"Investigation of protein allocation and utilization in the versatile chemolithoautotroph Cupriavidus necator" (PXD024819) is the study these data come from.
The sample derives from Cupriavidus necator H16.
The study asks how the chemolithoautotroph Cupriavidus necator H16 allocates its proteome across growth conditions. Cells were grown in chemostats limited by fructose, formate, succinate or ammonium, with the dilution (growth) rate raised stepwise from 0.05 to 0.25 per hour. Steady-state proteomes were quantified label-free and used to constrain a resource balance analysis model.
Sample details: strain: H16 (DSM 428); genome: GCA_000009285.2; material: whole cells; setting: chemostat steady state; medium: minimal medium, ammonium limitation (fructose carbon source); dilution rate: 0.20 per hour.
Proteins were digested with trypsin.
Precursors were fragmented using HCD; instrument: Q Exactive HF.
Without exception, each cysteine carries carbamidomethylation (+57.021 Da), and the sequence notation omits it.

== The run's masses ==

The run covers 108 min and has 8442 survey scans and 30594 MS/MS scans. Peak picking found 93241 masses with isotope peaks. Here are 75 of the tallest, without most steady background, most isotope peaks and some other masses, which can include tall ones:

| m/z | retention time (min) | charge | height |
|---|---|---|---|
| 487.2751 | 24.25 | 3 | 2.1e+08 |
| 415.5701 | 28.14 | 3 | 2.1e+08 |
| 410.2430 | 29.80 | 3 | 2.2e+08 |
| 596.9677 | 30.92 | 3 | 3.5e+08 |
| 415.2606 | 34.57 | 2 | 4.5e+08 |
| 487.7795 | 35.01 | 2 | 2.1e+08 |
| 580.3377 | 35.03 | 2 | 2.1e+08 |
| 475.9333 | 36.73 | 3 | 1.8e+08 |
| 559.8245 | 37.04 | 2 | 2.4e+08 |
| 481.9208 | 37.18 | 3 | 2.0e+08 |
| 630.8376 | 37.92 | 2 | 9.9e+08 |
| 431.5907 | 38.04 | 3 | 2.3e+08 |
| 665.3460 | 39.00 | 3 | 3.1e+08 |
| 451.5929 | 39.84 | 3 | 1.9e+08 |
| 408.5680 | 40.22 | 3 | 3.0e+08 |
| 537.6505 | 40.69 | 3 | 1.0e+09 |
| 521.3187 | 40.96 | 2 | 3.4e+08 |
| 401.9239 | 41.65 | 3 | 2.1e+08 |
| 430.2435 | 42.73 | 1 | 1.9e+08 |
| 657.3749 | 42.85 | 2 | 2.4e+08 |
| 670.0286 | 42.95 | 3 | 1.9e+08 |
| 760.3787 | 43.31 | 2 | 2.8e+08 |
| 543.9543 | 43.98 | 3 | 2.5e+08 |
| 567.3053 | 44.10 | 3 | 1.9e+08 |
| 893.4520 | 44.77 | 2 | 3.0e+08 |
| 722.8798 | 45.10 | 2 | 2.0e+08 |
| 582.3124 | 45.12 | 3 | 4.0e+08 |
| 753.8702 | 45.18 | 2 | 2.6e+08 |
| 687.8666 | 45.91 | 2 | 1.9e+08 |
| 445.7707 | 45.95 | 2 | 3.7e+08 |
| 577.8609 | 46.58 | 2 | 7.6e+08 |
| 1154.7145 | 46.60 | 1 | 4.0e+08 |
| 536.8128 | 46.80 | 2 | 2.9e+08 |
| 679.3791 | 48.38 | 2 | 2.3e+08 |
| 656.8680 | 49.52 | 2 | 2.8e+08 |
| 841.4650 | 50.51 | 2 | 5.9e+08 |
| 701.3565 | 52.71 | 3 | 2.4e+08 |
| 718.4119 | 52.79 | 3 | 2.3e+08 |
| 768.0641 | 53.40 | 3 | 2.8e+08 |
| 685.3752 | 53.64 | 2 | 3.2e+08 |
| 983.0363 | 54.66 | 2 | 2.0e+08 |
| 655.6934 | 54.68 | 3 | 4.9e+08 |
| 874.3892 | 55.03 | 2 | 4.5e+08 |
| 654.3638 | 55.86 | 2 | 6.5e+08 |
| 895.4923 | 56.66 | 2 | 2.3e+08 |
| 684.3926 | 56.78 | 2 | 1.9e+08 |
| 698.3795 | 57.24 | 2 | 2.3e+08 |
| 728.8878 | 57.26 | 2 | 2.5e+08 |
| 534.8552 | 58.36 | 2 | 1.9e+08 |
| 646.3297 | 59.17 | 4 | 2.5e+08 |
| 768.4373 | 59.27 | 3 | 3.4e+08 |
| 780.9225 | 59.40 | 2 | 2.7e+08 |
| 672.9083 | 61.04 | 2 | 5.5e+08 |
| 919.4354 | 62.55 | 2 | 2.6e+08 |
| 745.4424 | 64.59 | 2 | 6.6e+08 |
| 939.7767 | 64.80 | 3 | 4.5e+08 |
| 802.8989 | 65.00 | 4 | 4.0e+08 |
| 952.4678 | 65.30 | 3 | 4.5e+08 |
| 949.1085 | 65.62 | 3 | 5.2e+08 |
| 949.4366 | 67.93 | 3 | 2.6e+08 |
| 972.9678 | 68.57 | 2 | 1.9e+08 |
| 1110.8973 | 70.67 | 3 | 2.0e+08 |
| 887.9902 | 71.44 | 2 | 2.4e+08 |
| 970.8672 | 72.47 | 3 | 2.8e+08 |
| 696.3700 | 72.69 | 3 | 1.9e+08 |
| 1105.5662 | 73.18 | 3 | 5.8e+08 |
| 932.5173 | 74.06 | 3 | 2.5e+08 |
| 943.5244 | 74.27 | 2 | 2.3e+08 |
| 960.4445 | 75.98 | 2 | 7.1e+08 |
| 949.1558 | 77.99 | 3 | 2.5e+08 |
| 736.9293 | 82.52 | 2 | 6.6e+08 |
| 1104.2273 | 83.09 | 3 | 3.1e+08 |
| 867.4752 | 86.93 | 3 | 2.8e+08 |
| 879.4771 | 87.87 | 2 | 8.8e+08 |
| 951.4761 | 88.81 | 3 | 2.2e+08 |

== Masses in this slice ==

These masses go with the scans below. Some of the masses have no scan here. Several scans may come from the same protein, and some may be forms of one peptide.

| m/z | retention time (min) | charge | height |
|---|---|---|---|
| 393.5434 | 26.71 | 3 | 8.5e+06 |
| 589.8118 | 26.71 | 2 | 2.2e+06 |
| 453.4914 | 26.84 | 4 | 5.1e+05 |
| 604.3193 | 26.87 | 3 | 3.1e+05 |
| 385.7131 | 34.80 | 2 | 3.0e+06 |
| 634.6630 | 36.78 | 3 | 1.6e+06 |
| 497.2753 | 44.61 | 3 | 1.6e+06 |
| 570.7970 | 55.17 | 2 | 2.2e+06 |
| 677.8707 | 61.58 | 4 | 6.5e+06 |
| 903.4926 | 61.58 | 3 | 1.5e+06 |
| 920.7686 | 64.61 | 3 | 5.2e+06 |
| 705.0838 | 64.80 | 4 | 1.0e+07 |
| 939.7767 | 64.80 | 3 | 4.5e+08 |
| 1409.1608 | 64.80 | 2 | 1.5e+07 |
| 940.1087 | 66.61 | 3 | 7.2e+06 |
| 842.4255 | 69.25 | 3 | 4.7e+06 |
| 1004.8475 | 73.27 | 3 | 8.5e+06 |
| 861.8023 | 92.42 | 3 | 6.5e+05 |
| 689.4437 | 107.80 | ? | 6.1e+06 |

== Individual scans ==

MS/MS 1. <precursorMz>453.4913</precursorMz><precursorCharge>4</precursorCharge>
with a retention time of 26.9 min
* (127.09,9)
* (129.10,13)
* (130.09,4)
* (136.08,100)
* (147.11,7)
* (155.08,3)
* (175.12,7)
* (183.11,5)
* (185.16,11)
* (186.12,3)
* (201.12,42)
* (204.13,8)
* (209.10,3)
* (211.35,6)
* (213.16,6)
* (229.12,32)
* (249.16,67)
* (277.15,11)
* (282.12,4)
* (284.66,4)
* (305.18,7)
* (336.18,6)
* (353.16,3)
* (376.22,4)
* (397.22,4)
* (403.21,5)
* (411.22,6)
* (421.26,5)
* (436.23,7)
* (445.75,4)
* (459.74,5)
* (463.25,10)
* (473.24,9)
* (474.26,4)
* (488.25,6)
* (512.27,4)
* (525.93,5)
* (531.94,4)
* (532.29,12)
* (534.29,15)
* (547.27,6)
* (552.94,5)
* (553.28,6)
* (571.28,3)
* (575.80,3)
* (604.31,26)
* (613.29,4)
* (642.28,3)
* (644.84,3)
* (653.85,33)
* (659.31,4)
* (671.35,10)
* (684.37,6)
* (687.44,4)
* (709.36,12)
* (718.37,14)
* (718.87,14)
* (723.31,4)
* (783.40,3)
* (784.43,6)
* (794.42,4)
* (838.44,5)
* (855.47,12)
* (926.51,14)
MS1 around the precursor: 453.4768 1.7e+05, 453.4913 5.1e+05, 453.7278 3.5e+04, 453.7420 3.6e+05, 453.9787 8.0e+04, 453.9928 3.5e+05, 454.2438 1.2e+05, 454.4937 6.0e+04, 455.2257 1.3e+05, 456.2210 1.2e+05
Annotated peaks: y1-H2O at 129.10 | y1-NH3 at 130.09 | immonium Y at 136.08 | y1 at 147.11 | internal IV-CO at 185.16 | y2-H2O at 186.12 | internal VE-CO at 201.12 | y2 at 204.13 | internal HA at 209.10 | internal IV at 213.16 | internal VE at 229.12 | a2 at 249.16 | b2 at 277.15 | internal GSH at 282.12 | y3 at 305.18 | y7++ at 336.18 | internal GSHA at 353.16 | b3 at 376.22 | y13+++ at 403.21 | y14+++ at 436.23 | y5 at 463.25 | y16+++ at 512.27 | y11++ at 532.29 | y6 at 534.29 | y12++ at 575.80 | y13++ at 604.31 | y14-H2O++ at 644.84 | y14++ at 653.85 | y7 at 671.35 | b14-H2O++ at 709.36 | b14++ at 718.37 | b14++ 13C at 718.87 | y8 at 784.43 | y9-NH3 at 838.44 | y9 at 855.47 | y10 at 926.51
Proposed sequence: YIVEVGSHAALHASATGK (firm)
Source protein: IclR family transcriptional regulator (H16_B0412, Q0K463)

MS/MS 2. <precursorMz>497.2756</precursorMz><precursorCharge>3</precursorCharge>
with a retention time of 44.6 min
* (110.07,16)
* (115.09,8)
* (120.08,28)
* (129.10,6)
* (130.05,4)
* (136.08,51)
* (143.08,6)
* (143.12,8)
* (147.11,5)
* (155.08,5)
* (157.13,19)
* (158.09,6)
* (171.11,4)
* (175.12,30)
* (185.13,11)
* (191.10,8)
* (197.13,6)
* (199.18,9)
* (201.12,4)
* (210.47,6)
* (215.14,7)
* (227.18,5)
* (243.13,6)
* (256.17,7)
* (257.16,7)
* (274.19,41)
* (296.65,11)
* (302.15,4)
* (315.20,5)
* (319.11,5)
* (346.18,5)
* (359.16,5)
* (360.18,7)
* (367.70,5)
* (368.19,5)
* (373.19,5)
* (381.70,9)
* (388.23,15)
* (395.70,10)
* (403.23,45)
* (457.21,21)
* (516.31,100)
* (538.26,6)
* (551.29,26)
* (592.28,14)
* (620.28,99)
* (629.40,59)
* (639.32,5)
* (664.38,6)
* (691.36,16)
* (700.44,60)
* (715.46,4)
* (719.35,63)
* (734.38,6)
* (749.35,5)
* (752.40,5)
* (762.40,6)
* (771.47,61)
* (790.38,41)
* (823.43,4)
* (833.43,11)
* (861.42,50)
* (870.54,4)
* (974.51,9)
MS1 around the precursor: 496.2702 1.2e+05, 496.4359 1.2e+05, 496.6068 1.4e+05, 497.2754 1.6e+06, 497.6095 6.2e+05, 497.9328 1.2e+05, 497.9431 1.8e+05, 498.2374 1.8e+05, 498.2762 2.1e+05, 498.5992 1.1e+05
Annotated peaks: internal AA-CO at 115.09 | immonium Y at 136.08 | internal AA at 143.08 | internal VA-CO at 143.12 | internal AL-CO at 157.13 | y1-NH3 at 158.09 | internal VA at 171.11 | y1 at 175.12 | internal AL at 185.13 | internal LL-CO at 199.18 | internal LE-CO at 215.14 | internal LL at 227.18 | internal LE at 243.13 | internal AAL at 256.17 | y2-NH3 at 257.16 | y2 at 274.19 | y5++ at 315.20 | b6++ at 360.18 | b7++ at 395.70 | y3 at 403.23 | b4 at 457.21 | y4 at 516.31 | a5 at 592.28 | b5 at 620.28 | y5 at 629.40 | y6 at 700.44 | b6 at 719.35 | y7 at 771.47 | b7 at 790.38 | a8 at 833.43 | b8 at 861.42 | y8 at 870.54 | b9 at 974.51
Proposed sequence: NRDAYVAALLEVR (firm)
Source protein: IclR family transcriptional regulator (H16_B0412, Q0K463)

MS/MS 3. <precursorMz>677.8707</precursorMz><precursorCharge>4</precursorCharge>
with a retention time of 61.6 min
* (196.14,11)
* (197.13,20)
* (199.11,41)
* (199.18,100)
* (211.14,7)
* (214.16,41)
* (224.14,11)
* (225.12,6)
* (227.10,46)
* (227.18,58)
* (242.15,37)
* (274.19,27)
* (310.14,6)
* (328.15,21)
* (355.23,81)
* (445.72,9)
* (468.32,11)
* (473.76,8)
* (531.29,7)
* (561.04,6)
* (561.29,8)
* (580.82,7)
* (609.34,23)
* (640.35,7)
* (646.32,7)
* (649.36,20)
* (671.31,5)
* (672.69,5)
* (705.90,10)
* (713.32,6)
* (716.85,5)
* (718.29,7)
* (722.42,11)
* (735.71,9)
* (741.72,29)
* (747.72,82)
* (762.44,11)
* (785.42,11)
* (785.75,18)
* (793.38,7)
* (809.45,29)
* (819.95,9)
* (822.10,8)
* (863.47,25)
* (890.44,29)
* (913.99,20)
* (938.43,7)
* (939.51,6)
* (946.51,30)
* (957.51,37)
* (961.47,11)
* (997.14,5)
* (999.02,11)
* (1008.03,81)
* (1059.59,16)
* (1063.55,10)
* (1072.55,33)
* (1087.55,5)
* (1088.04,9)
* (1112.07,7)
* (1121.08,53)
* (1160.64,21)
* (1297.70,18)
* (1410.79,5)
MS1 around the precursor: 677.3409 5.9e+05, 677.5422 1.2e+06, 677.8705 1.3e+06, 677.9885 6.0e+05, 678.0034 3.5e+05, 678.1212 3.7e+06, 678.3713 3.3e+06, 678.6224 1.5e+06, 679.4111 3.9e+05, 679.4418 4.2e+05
Annotated peaks: internal PE-CO at 199.11 | a2 at 199.18 | internal LP at 211.14 | internal LQ-CO at 214.16 | internal PE at 227.10 | b2 at 227.18 | internal LQ at 242.15 | internal PET-H2O at 310.14 | internal PET at 328.15 | b3 at 355.23 | b4 at 468.32 | y8++ at 473.76 | y10++ at 580.82 | y5 at 609.34 | y11-H2O++ at 640.35 | y11++ at 649.36 | y12++ at 705.90 | y6 at 722.42 | y20+++ at 747.72 | y13++ at 762.44 | y21+++ at 785.42 | y21+++ 13C at 785.75 | y7 at 809.45 | y14++ at 819.95 | y15++ at 863.47 | y16++ at 913.99 | y8 at 946.51 | y17++ at 957.51 | y18-H2O++ at 999.02 | y18++ at 1008.03 | y9 at 1059.59 | y19-H2O++ at 1063.55 | y19++ at 1072.55 | y20-H2O++ at 1112.07 | y20++ at 1121.08 | y10 at 1160.64 | y11 at 1297.70 | y12 at 1410.79
Proposed sequence: LLQLPETSTSDLLHTLHSLGYLTR (firm)
Source protein: IclR family transcriptional regulator (H16_B0412, Q0K463)

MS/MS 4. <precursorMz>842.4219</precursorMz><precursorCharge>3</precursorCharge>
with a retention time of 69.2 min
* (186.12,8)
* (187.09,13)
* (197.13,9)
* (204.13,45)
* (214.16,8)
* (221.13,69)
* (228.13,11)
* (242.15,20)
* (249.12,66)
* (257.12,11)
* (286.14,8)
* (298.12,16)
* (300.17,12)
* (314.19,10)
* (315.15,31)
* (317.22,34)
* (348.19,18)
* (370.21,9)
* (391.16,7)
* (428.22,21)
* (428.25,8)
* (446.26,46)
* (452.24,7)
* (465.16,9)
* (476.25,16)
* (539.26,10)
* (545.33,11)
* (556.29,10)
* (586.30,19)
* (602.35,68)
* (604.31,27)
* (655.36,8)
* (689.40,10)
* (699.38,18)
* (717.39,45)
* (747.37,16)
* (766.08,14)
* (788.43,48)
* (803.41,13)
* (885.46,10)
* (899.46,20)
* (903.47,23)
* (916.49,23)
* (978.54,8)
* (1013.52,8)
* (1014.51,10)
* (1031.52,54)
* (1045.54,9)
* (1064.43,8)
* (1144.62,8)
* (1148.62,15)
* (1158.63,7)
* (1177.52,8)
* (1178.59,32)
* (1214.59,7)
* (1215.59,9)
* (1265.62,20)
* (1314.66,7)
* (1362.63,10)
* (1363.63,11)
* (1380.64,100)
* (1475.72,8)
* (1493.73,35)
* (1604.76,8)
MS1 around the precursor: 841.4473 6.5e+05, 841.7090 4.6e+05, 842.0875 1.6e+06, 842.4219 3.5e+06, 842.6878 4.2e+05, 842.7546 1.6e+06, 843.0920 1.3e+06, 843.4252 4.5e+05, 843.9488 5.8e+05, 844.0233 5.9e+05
Annotated peaks: no ion series assigned
Proposed sequence: unknown

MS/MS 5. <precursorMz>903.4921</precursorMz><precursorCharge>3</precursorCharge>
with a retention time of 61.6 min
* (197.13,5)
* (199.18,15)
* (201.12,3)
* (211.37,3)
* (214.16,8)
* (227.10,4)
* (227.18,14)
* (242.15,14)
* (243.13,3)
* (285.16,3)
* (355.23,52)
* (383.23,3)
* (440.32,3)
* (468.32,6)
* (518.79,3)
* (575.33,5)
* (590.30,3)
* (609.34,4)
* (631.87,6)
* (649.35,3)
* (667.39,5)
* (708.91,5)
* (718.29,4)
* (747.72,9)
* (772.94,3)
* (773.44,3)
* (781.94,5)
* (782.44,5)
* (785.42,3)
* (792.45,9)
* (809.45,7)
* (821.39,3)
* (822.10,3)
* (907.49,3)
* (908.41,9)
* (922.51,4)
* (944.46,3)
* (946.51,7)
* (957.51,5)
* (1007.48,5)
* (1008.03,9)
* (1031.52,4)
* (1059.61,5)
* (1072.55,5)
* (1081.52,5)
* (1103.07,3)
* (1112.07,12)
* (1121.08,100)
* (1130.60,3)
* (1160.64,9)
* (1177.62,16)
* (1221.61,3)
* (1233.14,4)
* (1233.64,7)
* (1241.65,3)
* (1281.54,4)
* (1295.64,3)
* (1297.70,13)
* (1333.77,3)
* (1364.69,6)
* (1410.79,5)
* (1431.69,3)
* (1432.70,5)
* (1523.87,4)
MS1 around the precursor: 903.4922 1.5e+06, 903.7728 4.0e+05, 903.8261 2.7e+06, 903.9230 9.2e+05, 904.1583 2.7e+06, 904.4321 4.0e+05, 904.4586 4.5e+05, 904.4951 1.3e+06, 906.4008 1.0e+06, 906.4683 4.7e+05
Same neutral mass as scan 3, at another charge and at about the same time. Recurring here: that scan's y11, y11++, y12, y17++, y18++, y19++, y20++ and y21+++.
Annotated peaks: a2 at 199.18 | internal SL at 201.12 | internal LQ-CO at 214.16 | internal PE at 227.10 | b2 at 227.18 | internal LQ at 242.15 | b3 at 355.23 | a4 at 440.32 | b4 at 468.32 | y5 at 609.34 | y11++ at 649.35 | y21+++ at 785.42 | y7 at 809.45 | y8 at 946.51 | y17++ at 957.51 | y18++ at 1008.03 | y19++ at 1072.55 | y20-H2O++ at 1112.07 | y20++ at 1121.08 | y10 at 1160.64 | y21++ at 1177.62 | y22-NH3++ at 1233.14 | y22-NH3++ 13C at 1233.64 | y22++ at 1241.65 | y11 at 1297.70 | y12 at 1410.79 | y13 at 1523.87
Proposed sequence: LLQLPETSTSDLLHTLHSLGYLTR (firm)
Source protein: IclR family transcriptional regulator (H16_B0412, Q0K463)

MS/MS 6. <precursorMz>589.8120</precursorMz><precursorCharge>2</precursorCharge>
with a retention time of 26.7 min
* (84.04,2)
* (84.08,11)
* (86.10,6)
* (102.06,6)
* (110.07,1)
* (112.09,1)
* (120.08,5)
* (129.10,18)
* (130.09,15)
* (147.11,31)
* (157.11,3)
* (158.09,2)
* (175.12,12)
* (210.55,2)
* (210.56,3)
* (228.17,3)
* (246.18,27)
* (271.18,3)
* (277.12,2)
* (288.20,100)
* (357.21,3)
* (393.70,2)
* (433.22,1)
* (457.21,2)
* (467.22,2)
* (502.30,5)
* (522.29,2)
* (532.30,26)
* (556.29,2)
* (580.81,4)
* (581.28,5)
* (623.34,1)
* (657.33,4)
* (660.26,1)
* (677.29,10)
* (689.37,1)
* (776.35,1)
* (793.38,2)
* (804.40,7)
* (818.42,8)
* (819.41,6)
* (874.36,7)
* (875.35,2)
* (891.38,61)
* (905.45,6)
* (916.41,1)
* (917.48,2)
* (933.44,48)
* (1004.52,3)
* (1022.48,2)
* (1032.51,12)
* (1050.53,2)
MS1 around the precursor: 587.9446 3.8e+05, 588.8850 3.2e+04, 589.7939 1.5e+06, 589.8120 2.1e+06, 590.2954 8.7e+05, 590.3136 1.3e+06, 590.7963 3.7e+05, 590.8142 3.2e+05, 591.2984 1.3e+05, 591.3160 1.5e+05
Annotated peaks: immonium E-H2O at 84.04 | immonium K-NH3 at 84.08 | immonium E at 102.06 | immonium R-NH3 at 112.09 | immonium F at 120.08 | y1-H2O at 129.10 | y1-NH3 at 130.09 | y1 at 147.11 | y2-H2O at 228.17 | y2 at 246.18 | y3-H2O at 357.21 | b7-H2O++ at 393.70 | b4 at 457.21 | b8++ at 467.22 | y4 at 522.29 | y9++ at 532.30 | b5 at 556.29 | parent-H2O++ at 580.81 | y5 at 623.34 | b6 at 657.33 | b7 at 804.40 | a8 at 905.45 | b8-NH3 at 916.41 | b8 at 933.44 | a9 at 1004.52 | b9 at 1032.51
Proposed sequence: DGQRVTFEVK (firm)
Source protein: Cold shock-like protein CspA (H16_B0002, Q0K5B6)
Probable co-eluting peptide: RFEEDVDIR (2+), giving y1 at 175.12 | y2 at 288.20 | b3 at 433.22 | y4 at 502.30 | b5 at 677.29 | b7 at 891.38 | y8 at 1022.48

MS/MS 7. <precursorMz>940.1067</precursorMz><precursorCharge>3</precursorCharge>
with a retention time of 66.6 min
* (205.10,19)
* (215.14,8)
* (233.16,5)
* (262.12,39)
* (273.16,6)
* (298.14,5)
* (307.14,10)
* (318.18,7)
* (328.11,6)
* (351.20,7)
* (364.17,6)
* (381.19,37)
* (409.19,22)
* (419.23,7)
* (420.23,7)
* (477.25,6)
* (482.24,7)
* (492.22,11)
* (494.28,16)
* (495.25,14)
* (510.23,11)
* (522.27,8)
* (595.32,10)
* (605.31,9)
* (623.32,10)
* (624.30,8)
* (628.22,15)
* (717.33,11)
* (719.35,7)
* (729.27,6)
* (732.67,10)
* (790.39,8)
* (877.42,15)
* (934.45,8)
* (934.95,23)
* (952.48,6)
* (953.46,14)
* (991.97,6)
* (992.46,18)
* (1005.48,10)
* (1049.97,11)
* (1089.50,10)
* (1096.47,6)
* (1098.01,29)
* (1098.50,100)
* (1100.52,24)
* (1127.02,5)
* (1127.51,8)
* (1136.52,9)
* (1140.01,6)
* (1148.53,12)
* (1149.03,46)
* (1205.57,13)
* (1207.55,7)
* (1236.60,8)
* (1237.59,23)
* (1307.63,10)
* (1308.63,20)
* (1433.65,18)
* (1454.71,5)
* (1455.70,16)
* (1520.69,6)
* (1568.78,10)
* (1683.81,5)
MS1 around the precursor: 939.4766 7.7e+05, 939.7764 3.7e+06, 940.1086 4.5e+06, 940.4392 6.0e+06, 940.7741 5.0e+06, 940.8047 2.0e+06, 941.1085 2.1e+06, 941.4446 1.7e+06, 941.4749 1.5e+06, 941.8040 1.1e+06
Annotated peaks: b2 at 205.10 | internal IT at 215.14 | b3 at 262.12 | internal GFI at 318.18 | internal PDD at 328.11 | y3 at 351.20 | a4 at 381.19 | b4 at 409.19 | internal GFIT at 419.23 | y4-H2O at 420.23 | y5-H2O at 477.25 | a5 at 494.28 | y5 at 495.25 | b5 at 522.27 | a6 at 595.32 | b6-H2O at 605.31 | b6 at 623.32 | y6 at 624.30 | y13-H2O++ at 719.35 | y18++ at 934.95 | y9 at 953.46 | y19++ at 992.46 | y20++ at 1049.97 | y21-H2O++ at 1089.50 | b21++ at 1098.01 | y21++ at 1098.50 | y10 at 1100.52 | y22-H2O++ at 1140.01 | y22++ at 1149.03 | y23++ at 1205.57 | y11 at 1237.59 | y12 at 1308.63 | y13 at 1455.70 | y14 at 1568.78 | y15 at 1683.81
Proposed sequence: GFGFITPDDGGADLFAHFSEIQ[Deamidated]GSGFK (firm)
Source protein: Cold shock-like protein CspA (H16_B0002, Q0K5B6)

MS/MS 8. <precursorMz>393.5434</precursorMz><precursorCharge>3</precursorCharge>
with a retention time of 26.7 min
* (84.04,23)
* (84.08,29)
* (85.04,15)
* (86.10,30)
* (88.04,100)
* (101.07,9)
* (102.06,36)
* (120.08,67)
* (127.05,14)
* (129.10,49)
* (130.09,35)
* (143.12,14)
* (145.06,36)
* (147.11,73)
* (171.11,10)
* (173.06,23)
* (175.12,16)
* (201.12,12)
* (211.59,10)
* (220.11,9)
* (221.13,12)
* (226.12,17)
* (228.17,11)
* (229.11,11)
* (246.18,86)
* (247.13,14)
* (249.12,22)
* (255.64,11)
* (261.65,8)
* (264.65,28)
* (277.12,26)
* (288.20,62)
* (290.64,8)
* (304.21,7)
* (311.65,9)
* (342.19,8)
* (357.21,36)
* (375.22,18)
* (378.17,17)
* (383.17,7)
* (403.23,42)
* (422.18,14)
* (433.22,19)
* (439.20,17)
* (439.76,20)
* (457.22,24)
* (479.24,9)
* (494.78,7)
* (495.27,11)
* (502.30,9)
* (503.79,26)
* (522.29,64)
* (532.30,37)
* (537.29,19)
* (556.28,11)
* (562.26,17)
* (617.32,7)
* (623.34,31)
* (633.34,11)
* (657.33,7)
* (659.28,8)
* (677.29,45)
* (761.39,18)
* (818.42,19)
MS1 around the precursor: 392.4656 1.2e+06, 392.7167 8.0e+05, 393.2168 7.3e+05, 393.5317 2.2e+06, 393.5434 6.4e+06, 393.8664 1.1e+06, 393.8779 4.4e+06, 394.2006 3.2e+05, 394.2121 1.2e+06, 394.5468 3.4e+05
Same neutral mass as scan 6, at another charge and at about the same time. The peaks in common include scan 6's b4, b5, b6, y1, y2, y4, y5 and y9++.
Annotated peaks: immonium E-H2O at 84.04 | immonium K-NH3 at 84.08 | a1 at 88.04 | immonium Q at 101.07 | immonium E at 102.06 | immonium F at 120.08 | y1-H2O at 129.10 | y1-NH3 at 130.09 | a2 at 145.06 | y1 at 147.11 | b2 at 173.06 | internal VT at 201.12 | b4-H2O++ at 220.11 | internal TF-CO at 221.13 | y2-H2O at 228.17 | b4++ at 229.11 | y2 at 246.18 | internal TF at 249.12 | y4++ at 261.65 | internal FE at 277.12 | internal GQR at 342.19 | y3-H2O at 357.21 | y3 at 375.22 | internal TFE at 378.17 | b4-H2O at 439.20 | y7++ at 439.76 | b4 at 457.22 | y8-H2O++ at 494.78 | y8-NH3++ at 495.27 | y8++ at 503.79 | y4 at 522.29 | y9++ at 532.30 | b5 at 556.28 | y5 at 623.34 | b6 at 657.33
Proposed sequence: DGQRVTFEVK (firm)
Source protein: Cold shock-like protein CspA (H16_B0002, Q0K5B6)
Probable co-eluting peptide: RFEEDVDIR (3+), giving y1 at 175.12 | y2 at 288.20 | y3 at 403.23 | b3 at 433.22 | y4 at 502.30 | b4 at 562.26 | y5 at 617.32 | b5 at 677.29

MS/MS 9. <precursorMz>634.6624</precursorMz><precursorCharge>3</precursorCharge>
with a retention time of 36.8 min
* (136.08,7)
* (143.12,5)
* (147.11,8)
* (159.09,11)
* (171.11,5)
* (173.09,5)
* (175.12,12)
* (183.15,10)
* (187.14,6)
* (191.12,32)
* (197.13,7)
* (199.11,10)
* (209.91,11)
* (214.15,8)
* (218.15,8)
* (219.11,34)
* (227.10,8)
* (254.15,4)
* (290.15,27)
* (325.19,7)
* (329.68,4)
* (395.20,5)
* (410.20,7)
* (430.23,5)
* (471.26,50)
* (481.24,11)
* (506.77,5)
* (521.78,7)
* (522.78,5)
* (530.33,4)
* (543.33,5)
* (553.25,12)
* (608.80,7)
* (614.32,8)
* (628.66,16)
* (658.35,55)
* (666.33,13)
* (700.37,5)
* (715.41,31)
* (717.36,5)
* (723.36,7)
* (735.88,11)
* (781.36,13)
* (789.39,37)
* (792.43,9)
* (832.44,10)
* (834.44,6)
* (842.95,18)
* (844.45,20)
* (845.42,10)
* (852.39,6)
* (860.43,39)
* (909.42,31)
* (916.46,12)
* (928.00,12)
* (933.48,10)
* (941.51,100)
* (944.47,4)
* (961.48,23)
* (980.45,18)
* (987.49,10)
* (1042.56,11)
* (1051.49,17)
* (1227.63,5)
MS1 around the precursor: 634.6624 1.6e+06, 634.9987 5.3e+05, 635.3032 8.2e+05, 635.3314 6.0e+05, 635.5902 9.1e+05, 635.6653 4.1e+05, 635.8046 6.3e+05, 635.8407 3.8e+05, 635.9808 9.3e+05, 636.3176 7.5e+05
Annotated peaks: internal TP-CO at 171.11 | internal AT at 173.09 | y1 at 175.12 | internal TP at 199.11 | internal PE at 227.10 | b6++ at 329.68 | b7++ at 395.20 | y8++ at 471.26 | b9++ at 481.24 | y9++ at 521.78 | y4 at 530.33 | b5 at 543.33 | parent-H2O+++ at 628.66 | b6 at 658.35 | y6 at 715.41 | b7 at 789.39 | a8 at 832.44 | y7 at 844.45 | b8 at 860.43 | a9 at 933.48 | y8 at 941.51 | b9 at 961.48 | y9 at 1042.56
Proposed sequence: RSVTVDMATPEGQELIR (firm)
Source protein: CoA transferase (H16_B1372, Q0K1G3)

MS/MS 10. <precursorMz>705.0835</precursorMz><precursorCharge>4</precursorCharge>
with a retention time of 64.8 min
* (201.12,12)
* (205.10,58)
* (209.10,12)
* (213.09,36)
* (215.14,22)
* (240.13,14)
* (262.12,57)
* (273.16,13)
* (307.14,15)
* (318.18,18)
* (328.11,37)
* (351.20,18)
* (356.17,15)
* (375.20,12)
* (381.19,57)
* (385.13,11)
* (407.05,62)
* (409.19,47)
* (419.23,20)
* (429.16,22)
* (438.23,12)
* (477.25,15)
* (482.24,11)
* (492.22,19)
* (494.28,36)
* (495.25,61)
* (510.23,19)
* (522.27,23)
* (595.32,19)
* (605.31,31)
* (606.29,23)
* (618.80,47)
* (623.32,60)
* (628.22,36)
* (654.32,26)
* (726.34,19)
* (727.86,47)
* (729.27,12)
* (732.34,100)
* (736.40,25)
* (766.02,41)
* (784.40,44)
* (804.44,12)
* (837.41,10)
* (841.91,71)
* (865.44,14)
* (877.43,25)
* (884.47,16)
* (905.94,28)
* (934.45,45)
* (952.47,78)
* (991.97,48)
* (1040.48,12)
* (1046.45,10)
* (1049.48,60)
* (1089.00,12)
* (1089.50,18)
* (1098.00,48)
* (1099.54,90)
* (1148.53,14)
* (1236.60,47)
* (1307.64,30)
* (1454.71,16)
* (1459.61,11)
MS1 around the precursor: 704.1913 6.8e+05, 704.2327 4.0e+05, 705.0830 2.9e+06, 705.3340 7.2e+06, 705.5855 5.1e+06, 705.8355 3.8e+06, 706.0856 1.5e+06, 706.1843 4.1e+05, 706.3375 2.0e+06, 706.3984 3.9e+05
Compared with scan 7, this peptide measures about 0.99 Da lighter. Recurring here: that scan's b2, b3, b4, b5, b6, b21++, y3 and y5. Moved by the same mass: scan 7's y9 to 952.47, y10 to 1099.54, y11 to 1236.60, y12 to 1307.64, y13 to 1454.71.
Annotated peaks: b2 at 205.10 | internal AH at 209.10 | internal PD at 213.09 | internal IT at 215.14 | b3 at 262.12 | internal GFI at 318.18 | internal PDD at 328.11 | y3 at 351.20 | internal FAH at 356.17 | a4 at 381.19 | internal PDDG at 385.13 | b4 at 409.19 | internal GFIT at 419.23 | internal TPDD at 429.16 | y4 at 438.23 | y5-H2O at 477.25 | a5 at 494.28 | y5 at 495.25 | b5 at 522.27 | a6 at 595.32 | b6-H2O at 605.31 | y6-NH3 at 606.29 | y11++ at 618.80 | b6 at 623.32 | y12++ at 654.32 | y13++ at 727.86 | y21+++ at 732.34 | y7 at 736.40 | y22+++ at 766.02 | y14++ at 784.40 | y15++ at 841.91 | y8 at 865.44 | y16++ at 877.43 | y17++ at 905.94 | y18++ at 934.45 | y9 at 952.47 | y19++ at 991.97 | y20-H2O++ at 1040.48 | b11-H2O at 1046.45 | y20++ at 1049.48 | b21-H2O++ at 1089.00 | y21-NH3++ at 1089.50 | b21++ at 1098.00 | y10 at 1099.54 | y22++ at 1148.53 | y11 at 1236.60 | y12 at 1307.64 | y13 at 1454.71
Proposed sequence: GFGFITPDDGGADLFAHFSEIQGSGFK (firm)
Source protein: Cold shock-like protein CspA (H16_B0002, Q0K5B6)

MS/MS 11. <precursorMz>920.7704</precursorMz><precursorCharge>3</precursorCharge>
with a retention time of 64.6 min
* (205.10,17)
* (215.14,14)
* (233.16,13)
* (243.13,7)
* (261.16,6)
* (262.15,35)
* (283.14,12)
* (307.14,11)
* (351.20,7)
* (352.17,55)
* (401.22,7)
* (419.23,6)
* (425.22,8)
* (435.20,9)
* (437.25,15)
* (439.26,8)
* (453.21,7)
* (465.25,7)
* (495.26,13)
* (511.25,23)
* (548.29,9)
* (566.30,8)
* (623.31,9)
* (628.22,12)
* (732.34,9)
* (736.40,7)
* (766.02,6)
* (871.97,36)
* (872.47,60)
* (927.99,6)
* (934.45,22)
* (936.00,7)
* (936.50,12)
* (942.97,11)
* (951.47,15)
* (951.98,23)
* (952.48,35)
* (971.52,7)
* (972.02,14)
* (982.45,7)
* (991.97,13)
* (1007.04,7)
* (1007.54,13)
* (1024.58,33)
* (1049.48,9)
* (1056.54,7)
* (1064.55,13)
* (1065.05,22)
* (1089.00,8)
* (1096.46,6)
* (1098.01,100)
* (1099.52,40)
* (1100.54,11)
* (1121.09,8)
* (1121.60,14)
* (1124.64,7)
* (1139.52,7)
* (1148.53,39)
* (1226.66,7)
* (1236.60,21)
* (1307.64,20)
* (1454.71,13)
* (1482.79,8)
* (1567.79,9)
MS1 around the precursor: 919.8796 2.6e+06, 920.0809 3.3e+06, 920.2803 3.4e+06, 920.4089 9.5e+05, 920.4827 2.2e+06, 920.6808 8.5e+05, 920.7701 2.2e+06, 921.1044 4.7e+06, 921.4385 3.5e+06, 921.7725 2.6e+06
Against scan 10, the neutral mass is about 57.02 Da lighter. The peaks in common include that scan's y9, y11, y12, y13, y18++, y19++, y20++ and y22++. Shifted by that mass: that scan's b3 to 205.10 (b2 here), b4 to 352.17 (b3 here), b5 to 465.25 (b4 here), b6 to 566.30 (b5 here).
Annotated peaks: b2 at 205.10 | internal IT at 215.14 | internal FI-CO at 233.16 | internal EI at 243.13 | internal FI at 261.16 | y3 at 351.20 | b3 at 352.17 | internal GFIT at 419.23 | a4 at 437.25 | b4 at 465.25 | y5 at 495.26 | b5-H2O at 548.29 | b5 at 566.30 | y6 at 623.31 | y7 at 736.40 | y18++ at 934.45 | y9 at 952.48 | y19++ at 991.97 | y20++ at 1049.48 | y21-H2O++ at 1089.00 | y21++ at 1098.01 | y22-H2O++ at 1139.52 | y22++ at 1148.53 | y11 at 1236.60 | y12 at 1307.64 | y13 at 1454.71 | y14 at 1567.79
Proposed sequence: FGFITPDDGGADLFAHFSEIQGSGFK (firm)
Source protein: Cold shock-like protein CspA (H16_B0002, Q0K5B6)

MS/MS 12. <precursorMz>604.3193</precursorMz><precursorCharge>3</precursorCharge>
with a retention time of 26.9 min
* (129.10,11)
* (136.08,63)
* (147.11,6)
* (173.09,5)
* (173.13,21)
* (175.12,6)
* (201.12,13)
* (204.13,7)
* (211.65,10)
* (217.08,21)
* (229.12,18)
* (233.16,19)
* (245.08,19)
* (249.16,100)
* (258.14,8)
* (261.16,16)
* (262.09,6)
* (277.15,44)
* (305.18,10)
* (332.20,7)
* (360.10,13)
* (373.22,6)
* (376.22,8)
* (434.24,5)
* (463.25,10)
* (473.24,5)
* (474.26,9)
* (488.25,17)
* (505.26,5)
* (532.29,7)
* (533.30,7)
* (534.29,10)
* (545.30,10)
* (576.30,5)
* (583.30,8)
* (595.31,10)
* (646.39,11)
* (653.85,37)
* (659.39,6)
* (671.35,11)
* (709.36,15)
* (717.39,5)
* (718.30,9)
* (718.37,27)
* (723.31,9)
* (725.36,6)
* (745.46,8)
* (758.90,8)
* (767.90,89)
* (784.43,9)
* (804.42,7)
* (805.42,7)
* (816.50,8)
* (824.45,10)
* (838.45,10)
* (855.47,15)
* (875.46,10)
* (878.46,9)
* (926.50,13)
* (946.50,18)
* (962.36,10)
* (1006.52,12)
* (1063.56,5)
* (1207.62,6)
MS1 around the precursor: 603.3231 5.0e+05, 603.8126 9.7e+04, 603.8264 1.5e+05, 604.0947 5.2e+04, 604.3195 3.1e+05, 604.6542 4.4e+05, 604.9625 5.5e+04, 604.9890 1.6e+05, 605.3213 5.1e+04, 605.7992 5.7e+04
Same neutral mass as scan 1, in a different charge state and at about the same time. Recurring here: scan 1's y5, y6, y7, y8, y9, y10, y11++ and y14++.
Annotated peaks: y1-H2O at 129.10 | immonium Y at 136.08 | y1 at 147.11 | internal AT at 173.09 | internal VE-CO at 201.12 | y2 at 204.13 | internal VE at 229.12 | a2 at 249.16 | b2 at 277.15 | y3 at 305.18 | b3 at 376.22 | y5 at 463.25 | b4 at 505.26 | y11++ at 532.29 | y6 at 534.29 | y13-H2O++ at 595.31 | y14++ at 653.85 | y7 at 671.35 | b14-H2O++ at 709.36 | b14++ at 718.37 | y16-H2O++ at 758.90 | y16++ at 767.90 | y8 at 784.43 | y17++ at 824.45 | y9-NH3 at 838.45 | y9 at 855.47 | y10 at 926.50 | y11 at 1063.56 | y13 at 1207.62
Proposed sequence: YIVEVGSHAALHASATGK (firm)
Source protein: IclR family transcriptional regulator (H16_B0412, Q0K463)
Probable co-eluting peptide: M[Oxidation]NEAVIVSTAR (2+), giving y1 at 175.12 | b2 at 262.09 | y4 at 434.24 | y5 at 533.30 | y7 at 745.46 | y8 at 816.50

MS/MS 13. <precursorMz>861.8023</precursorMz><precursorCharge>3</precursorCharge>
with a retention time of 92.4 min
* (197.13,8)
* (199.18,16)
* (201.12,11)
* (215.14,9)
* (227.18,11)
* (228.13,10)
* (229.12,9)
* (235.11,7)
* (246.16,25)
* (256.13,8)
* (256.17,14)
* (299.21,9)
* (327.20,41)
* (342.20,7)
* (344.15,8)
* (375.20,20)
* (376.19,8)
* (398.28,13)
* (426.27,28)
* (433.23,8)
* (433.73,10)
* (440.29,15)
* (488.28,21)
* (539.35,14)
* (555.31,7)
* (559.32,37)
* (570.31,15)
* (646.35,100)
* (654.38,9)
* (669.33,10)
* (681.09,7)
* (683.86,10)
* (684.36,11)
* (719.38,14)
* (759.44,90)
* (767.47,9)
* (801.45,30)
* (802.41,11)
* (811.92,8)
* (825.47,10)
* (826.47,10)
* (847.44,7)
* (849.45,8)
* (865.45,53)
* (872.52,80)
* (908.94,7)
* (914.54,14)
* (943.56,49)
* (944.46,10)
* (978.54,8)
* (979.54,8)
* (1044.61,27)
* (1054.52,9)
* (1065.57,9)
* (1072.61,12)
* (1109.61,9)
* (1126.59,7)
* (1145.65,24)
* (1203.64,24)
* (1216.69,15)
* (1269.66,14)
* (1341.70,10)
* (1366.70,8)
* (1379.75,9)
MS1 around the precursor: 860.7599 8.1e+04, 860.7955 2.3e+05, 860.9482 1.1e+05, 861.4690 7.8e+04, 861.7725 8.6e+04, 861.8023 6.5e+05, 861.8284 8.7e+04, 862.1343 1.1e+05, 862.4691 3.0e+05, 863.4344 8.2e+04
Annotated peaks: internal IL-CO at 199.18 | internal LS at 201.12 | internal IL at 227.18 | internal GVA at 228.13 | internal ID at 229.12 | internal YA at 235.11 | y2 at 246.16 | b3 at 256.17 | a4 at 299.21 | b4 at 327.20 | internal IDL at 342.20 | y3 at 375.20 | internal DLF at 376.19 | a5 at 398.28 | b5 at 426.27 | y4 at 488.28 | b6 at 539.35 | y5 at 559.32 | y6 at 646.35 | b7 at 654.38 | y7 at 759.44 | b8 at 767.47 | y8 at 872.52 | b9 at 914.54 | y9 at 943.56 | y10 at 1044.61 | b11 at 1072.61 | y11 at 1145.65 | b12 at 1203.64 | y12 at 1216.69 | b13 at 1366.70 | y13 at 1379.75
Proposed sequence: VGVAVIDLFTGMYATTAILSALEAR picked at isotope +1 (firm)
Source protein: CoA transferase (H16_B1372, Q0K1G3)

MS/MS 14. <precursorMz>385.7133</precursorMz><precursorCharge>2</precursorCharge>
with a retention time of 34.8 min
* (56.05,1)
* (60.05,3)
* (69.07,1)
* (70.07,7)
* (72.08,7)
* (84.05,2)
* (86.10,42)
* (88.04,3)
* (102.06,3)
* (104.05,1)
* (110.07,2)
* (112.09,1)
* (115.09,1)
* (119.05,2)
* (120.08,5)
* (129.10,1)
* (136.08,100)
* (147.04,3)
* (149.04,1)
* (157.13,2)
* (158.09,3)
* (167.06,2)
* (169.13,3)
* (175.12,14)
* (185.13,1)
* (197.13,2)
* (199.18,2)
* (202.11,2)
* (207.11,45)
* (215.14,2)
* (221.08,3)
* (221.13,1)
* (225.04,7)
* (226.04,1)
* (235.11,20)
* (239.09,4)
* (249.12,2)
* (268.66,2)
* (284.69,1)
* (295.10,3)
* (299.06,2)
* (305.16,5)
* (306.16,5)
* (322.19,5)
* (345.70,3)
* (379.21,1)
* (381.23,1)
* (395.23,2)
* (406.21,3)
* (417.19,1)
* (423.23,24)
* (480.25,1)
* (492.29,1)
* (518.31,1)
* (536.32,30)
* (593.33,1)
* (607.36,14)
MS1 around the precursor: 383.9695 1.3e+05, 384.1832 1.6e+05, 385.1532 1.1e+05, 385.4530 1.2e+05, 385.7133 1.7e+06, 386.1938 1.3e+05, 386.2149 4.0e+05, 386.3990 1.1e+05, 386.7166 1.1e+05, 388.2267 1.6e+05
Annotated peaks: immonium P at 70.07 | immonium V at 72.08 | immonium L/I at 86.10 | immonium H at 110.07 | immonium Y at 136.08 | internal AI-CO at 157.13 | internal PV-CO at 169.13 | internal AI at 185.13 | internal PV at 197.13 | a2 at 207.11 | b2 at 235.11 | y5++ at 268.66 | internal AIH at 322.19 | y4 at 423.23 | y5 at 536.32 | y6 at 607.36
Proposed sequence: YAIHPVA (fair)
Source protein: NAD(P) transhydrogenase subunit beta (pntB3, Q0K715), if the peptide is right

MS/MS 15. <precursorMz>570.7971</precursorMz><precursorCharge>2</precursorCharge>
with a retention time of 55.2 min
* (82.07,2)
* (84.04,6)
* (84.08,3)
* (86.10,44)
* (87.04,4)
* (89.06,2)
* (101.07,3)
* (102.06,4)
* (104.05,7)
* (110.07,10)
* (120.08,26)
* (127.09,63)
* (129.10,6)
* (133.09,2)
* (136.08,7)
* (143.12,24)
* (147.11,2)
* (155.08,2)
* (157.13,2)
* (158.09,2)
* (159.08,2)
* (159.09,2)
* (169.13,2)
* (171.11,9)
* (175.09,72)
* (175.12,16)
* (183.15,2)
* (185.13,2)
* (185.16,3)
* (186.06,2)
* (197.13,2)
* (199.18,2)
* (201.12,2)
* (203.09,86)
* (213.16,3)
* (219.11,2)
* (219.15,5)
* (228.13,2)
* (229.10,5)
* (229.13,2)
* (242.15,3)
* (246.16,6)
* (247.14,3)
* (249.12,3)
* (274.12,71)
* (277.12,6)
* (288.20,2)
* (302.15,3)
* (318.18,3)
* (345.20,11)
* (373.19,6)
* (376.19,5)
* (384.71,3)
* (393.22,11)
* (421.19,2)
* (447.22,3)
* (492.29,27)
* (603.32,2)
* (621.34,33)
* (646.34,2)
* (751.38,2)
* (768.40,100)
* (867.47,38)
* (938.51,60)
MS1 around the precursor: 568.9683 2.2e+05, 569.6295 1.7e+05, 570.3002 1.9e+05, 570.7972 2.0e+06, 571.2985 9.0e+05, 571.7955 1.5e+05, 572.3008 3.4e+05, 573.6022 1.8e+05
Annotated peaks: immonium E-H2O at 84.04 | immonium E at 102.06 | immonium M at 104.05 | immonium F at 120.08 | internal AV-CO at 143.12 | y1-NH3 at 158.09 | internal AV at 171.11 | a2 at 175.09 | y1 at 175.12 | b2 at 203.09 | internal FA at 219.11 | internal VF-CO at 219.15 | y2-NH3 at 229.13 | y2 at 246.16 | internal VF at 247.14 | internal FE-CO at 249.12 | b3 at 274.12 | internal FE at 277.12 | internal MAV at 302.15 | internal AVF at 318.18 | a4 at 345.20 | b4 at 373.19 | y6++ at 384.71 | y3 at 393.22 | internal AVFE at 447.22 | y4 at 492.29 | y5-H2O at 603.32 | y5 at 621.34 | y6-NH3 at 751.38 | y6 at 768.40 | y7 at 867.47 | y8 at 938.51
Proposed sequence: AMAVFEVFAR (firm)
Source protein: IclR family transcriptional regulator (H16_B0412, Q0K463)

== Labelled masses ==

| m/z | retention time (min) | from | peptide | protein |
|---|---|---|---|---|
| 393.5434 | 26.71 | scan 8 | DGQRVTFEVK | Cold shock-like protein CspA (Q0K5B6) |
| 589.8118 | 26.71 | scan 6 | DGQRVTFEVK | Cold shock-like protein CspA (Q0K5B6) |
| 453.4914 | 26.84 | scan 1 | YIVEVGSHAALHASATGK | IclR family transcriptional regulator (Q0K463) |
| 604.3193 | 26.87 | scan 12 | YIVEVGSHAALHASATGK | IclR family transcriptional regulator (Q0K463) |
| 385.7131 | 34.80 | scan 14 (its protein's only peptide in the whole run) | YAIHPVA (uncertain) | pntB3, if the peptide is right (rests on one peptide) |
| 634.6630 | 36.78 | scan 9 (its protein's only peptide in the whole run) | RSVTVDMATPEGQELIR | CoA transferase (Q0K1G3) (rests on one peptide) |
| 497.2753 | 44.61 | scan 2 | NRDAYVAALLEVR | IclR family transcriptional regulator (Q0K463) |
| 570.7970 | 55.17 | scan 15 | AMAVFEVFAR | IclR family transcriptional regulator (Q0K463) |
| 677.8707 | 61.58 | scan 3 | LLQLPETSTSDLLHTLHSLGYLTR | IclR family transcriptional regulator (Q0K463) |
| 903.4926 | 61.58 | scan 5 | LLQLPETSTSDLLHTLHSLGYLTR | IclR family transcriptional regulator (Q0K463) |
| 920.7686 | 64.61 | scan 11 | FGFITPDDGGADLFAHFSEIQGSGFK | Cold shock-like protein CspA (Q0K5B6) |
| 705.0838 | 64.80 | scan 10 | GFGFITPDDGGADLFAHFSEIQGSGFK | Cold shock-like protein CspA (Q0K5B6) |
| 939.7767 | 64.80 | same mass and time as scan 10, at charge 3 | GFGFITPDDGGADLFAHFSEIQGSGFK | Cold shock-like protein CspA (Q0K5B6) |
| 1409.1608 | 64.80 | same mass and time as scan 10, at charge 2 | GFGFITPDDGGADLFAHFSEIQGSGFK | Cold shock-like protein CspA (Q0K5B6) |
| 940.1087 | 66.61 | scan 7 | GFGFITPDDGGADLFAHFSEIQ[Deamidated]GSGFK | Cold shock-like protein CspA (Q0K5B6) |
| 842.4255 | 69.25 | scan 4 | unassigned | - |
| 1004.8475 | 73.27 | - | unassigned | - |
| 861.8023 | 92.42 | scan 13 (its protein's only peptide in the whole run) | VGVAVIDLFTGMYATTAILSALEAR picked at isotope +1 | CoA transferase (Q0K1G3) (rests on one peptide) |
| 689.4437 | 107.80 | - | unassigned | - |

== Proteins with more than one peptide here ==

- Scans 1, 2, 3, 5, 12 and 15: 4 peptides of IclR family transcriptional regulator (H16_B0412, Q0K463). These scans cover residues 11-20, 33-56, 125-142 and 227-239 of its 246 residues.
- Scans 6, 7, 8, 10 and 11: 3 peptides of Cold shock-like protein CspA (H16_B0002, Q0K5B6). These scans cover residues 14-40 and 44-53 of its 67 residues.
- Scans 9 and 13: 2 peptides of CoA transferase (H16_B1372, Q0K1G3). These scans cover residues 92-108 and 191-215 of its 432 residues.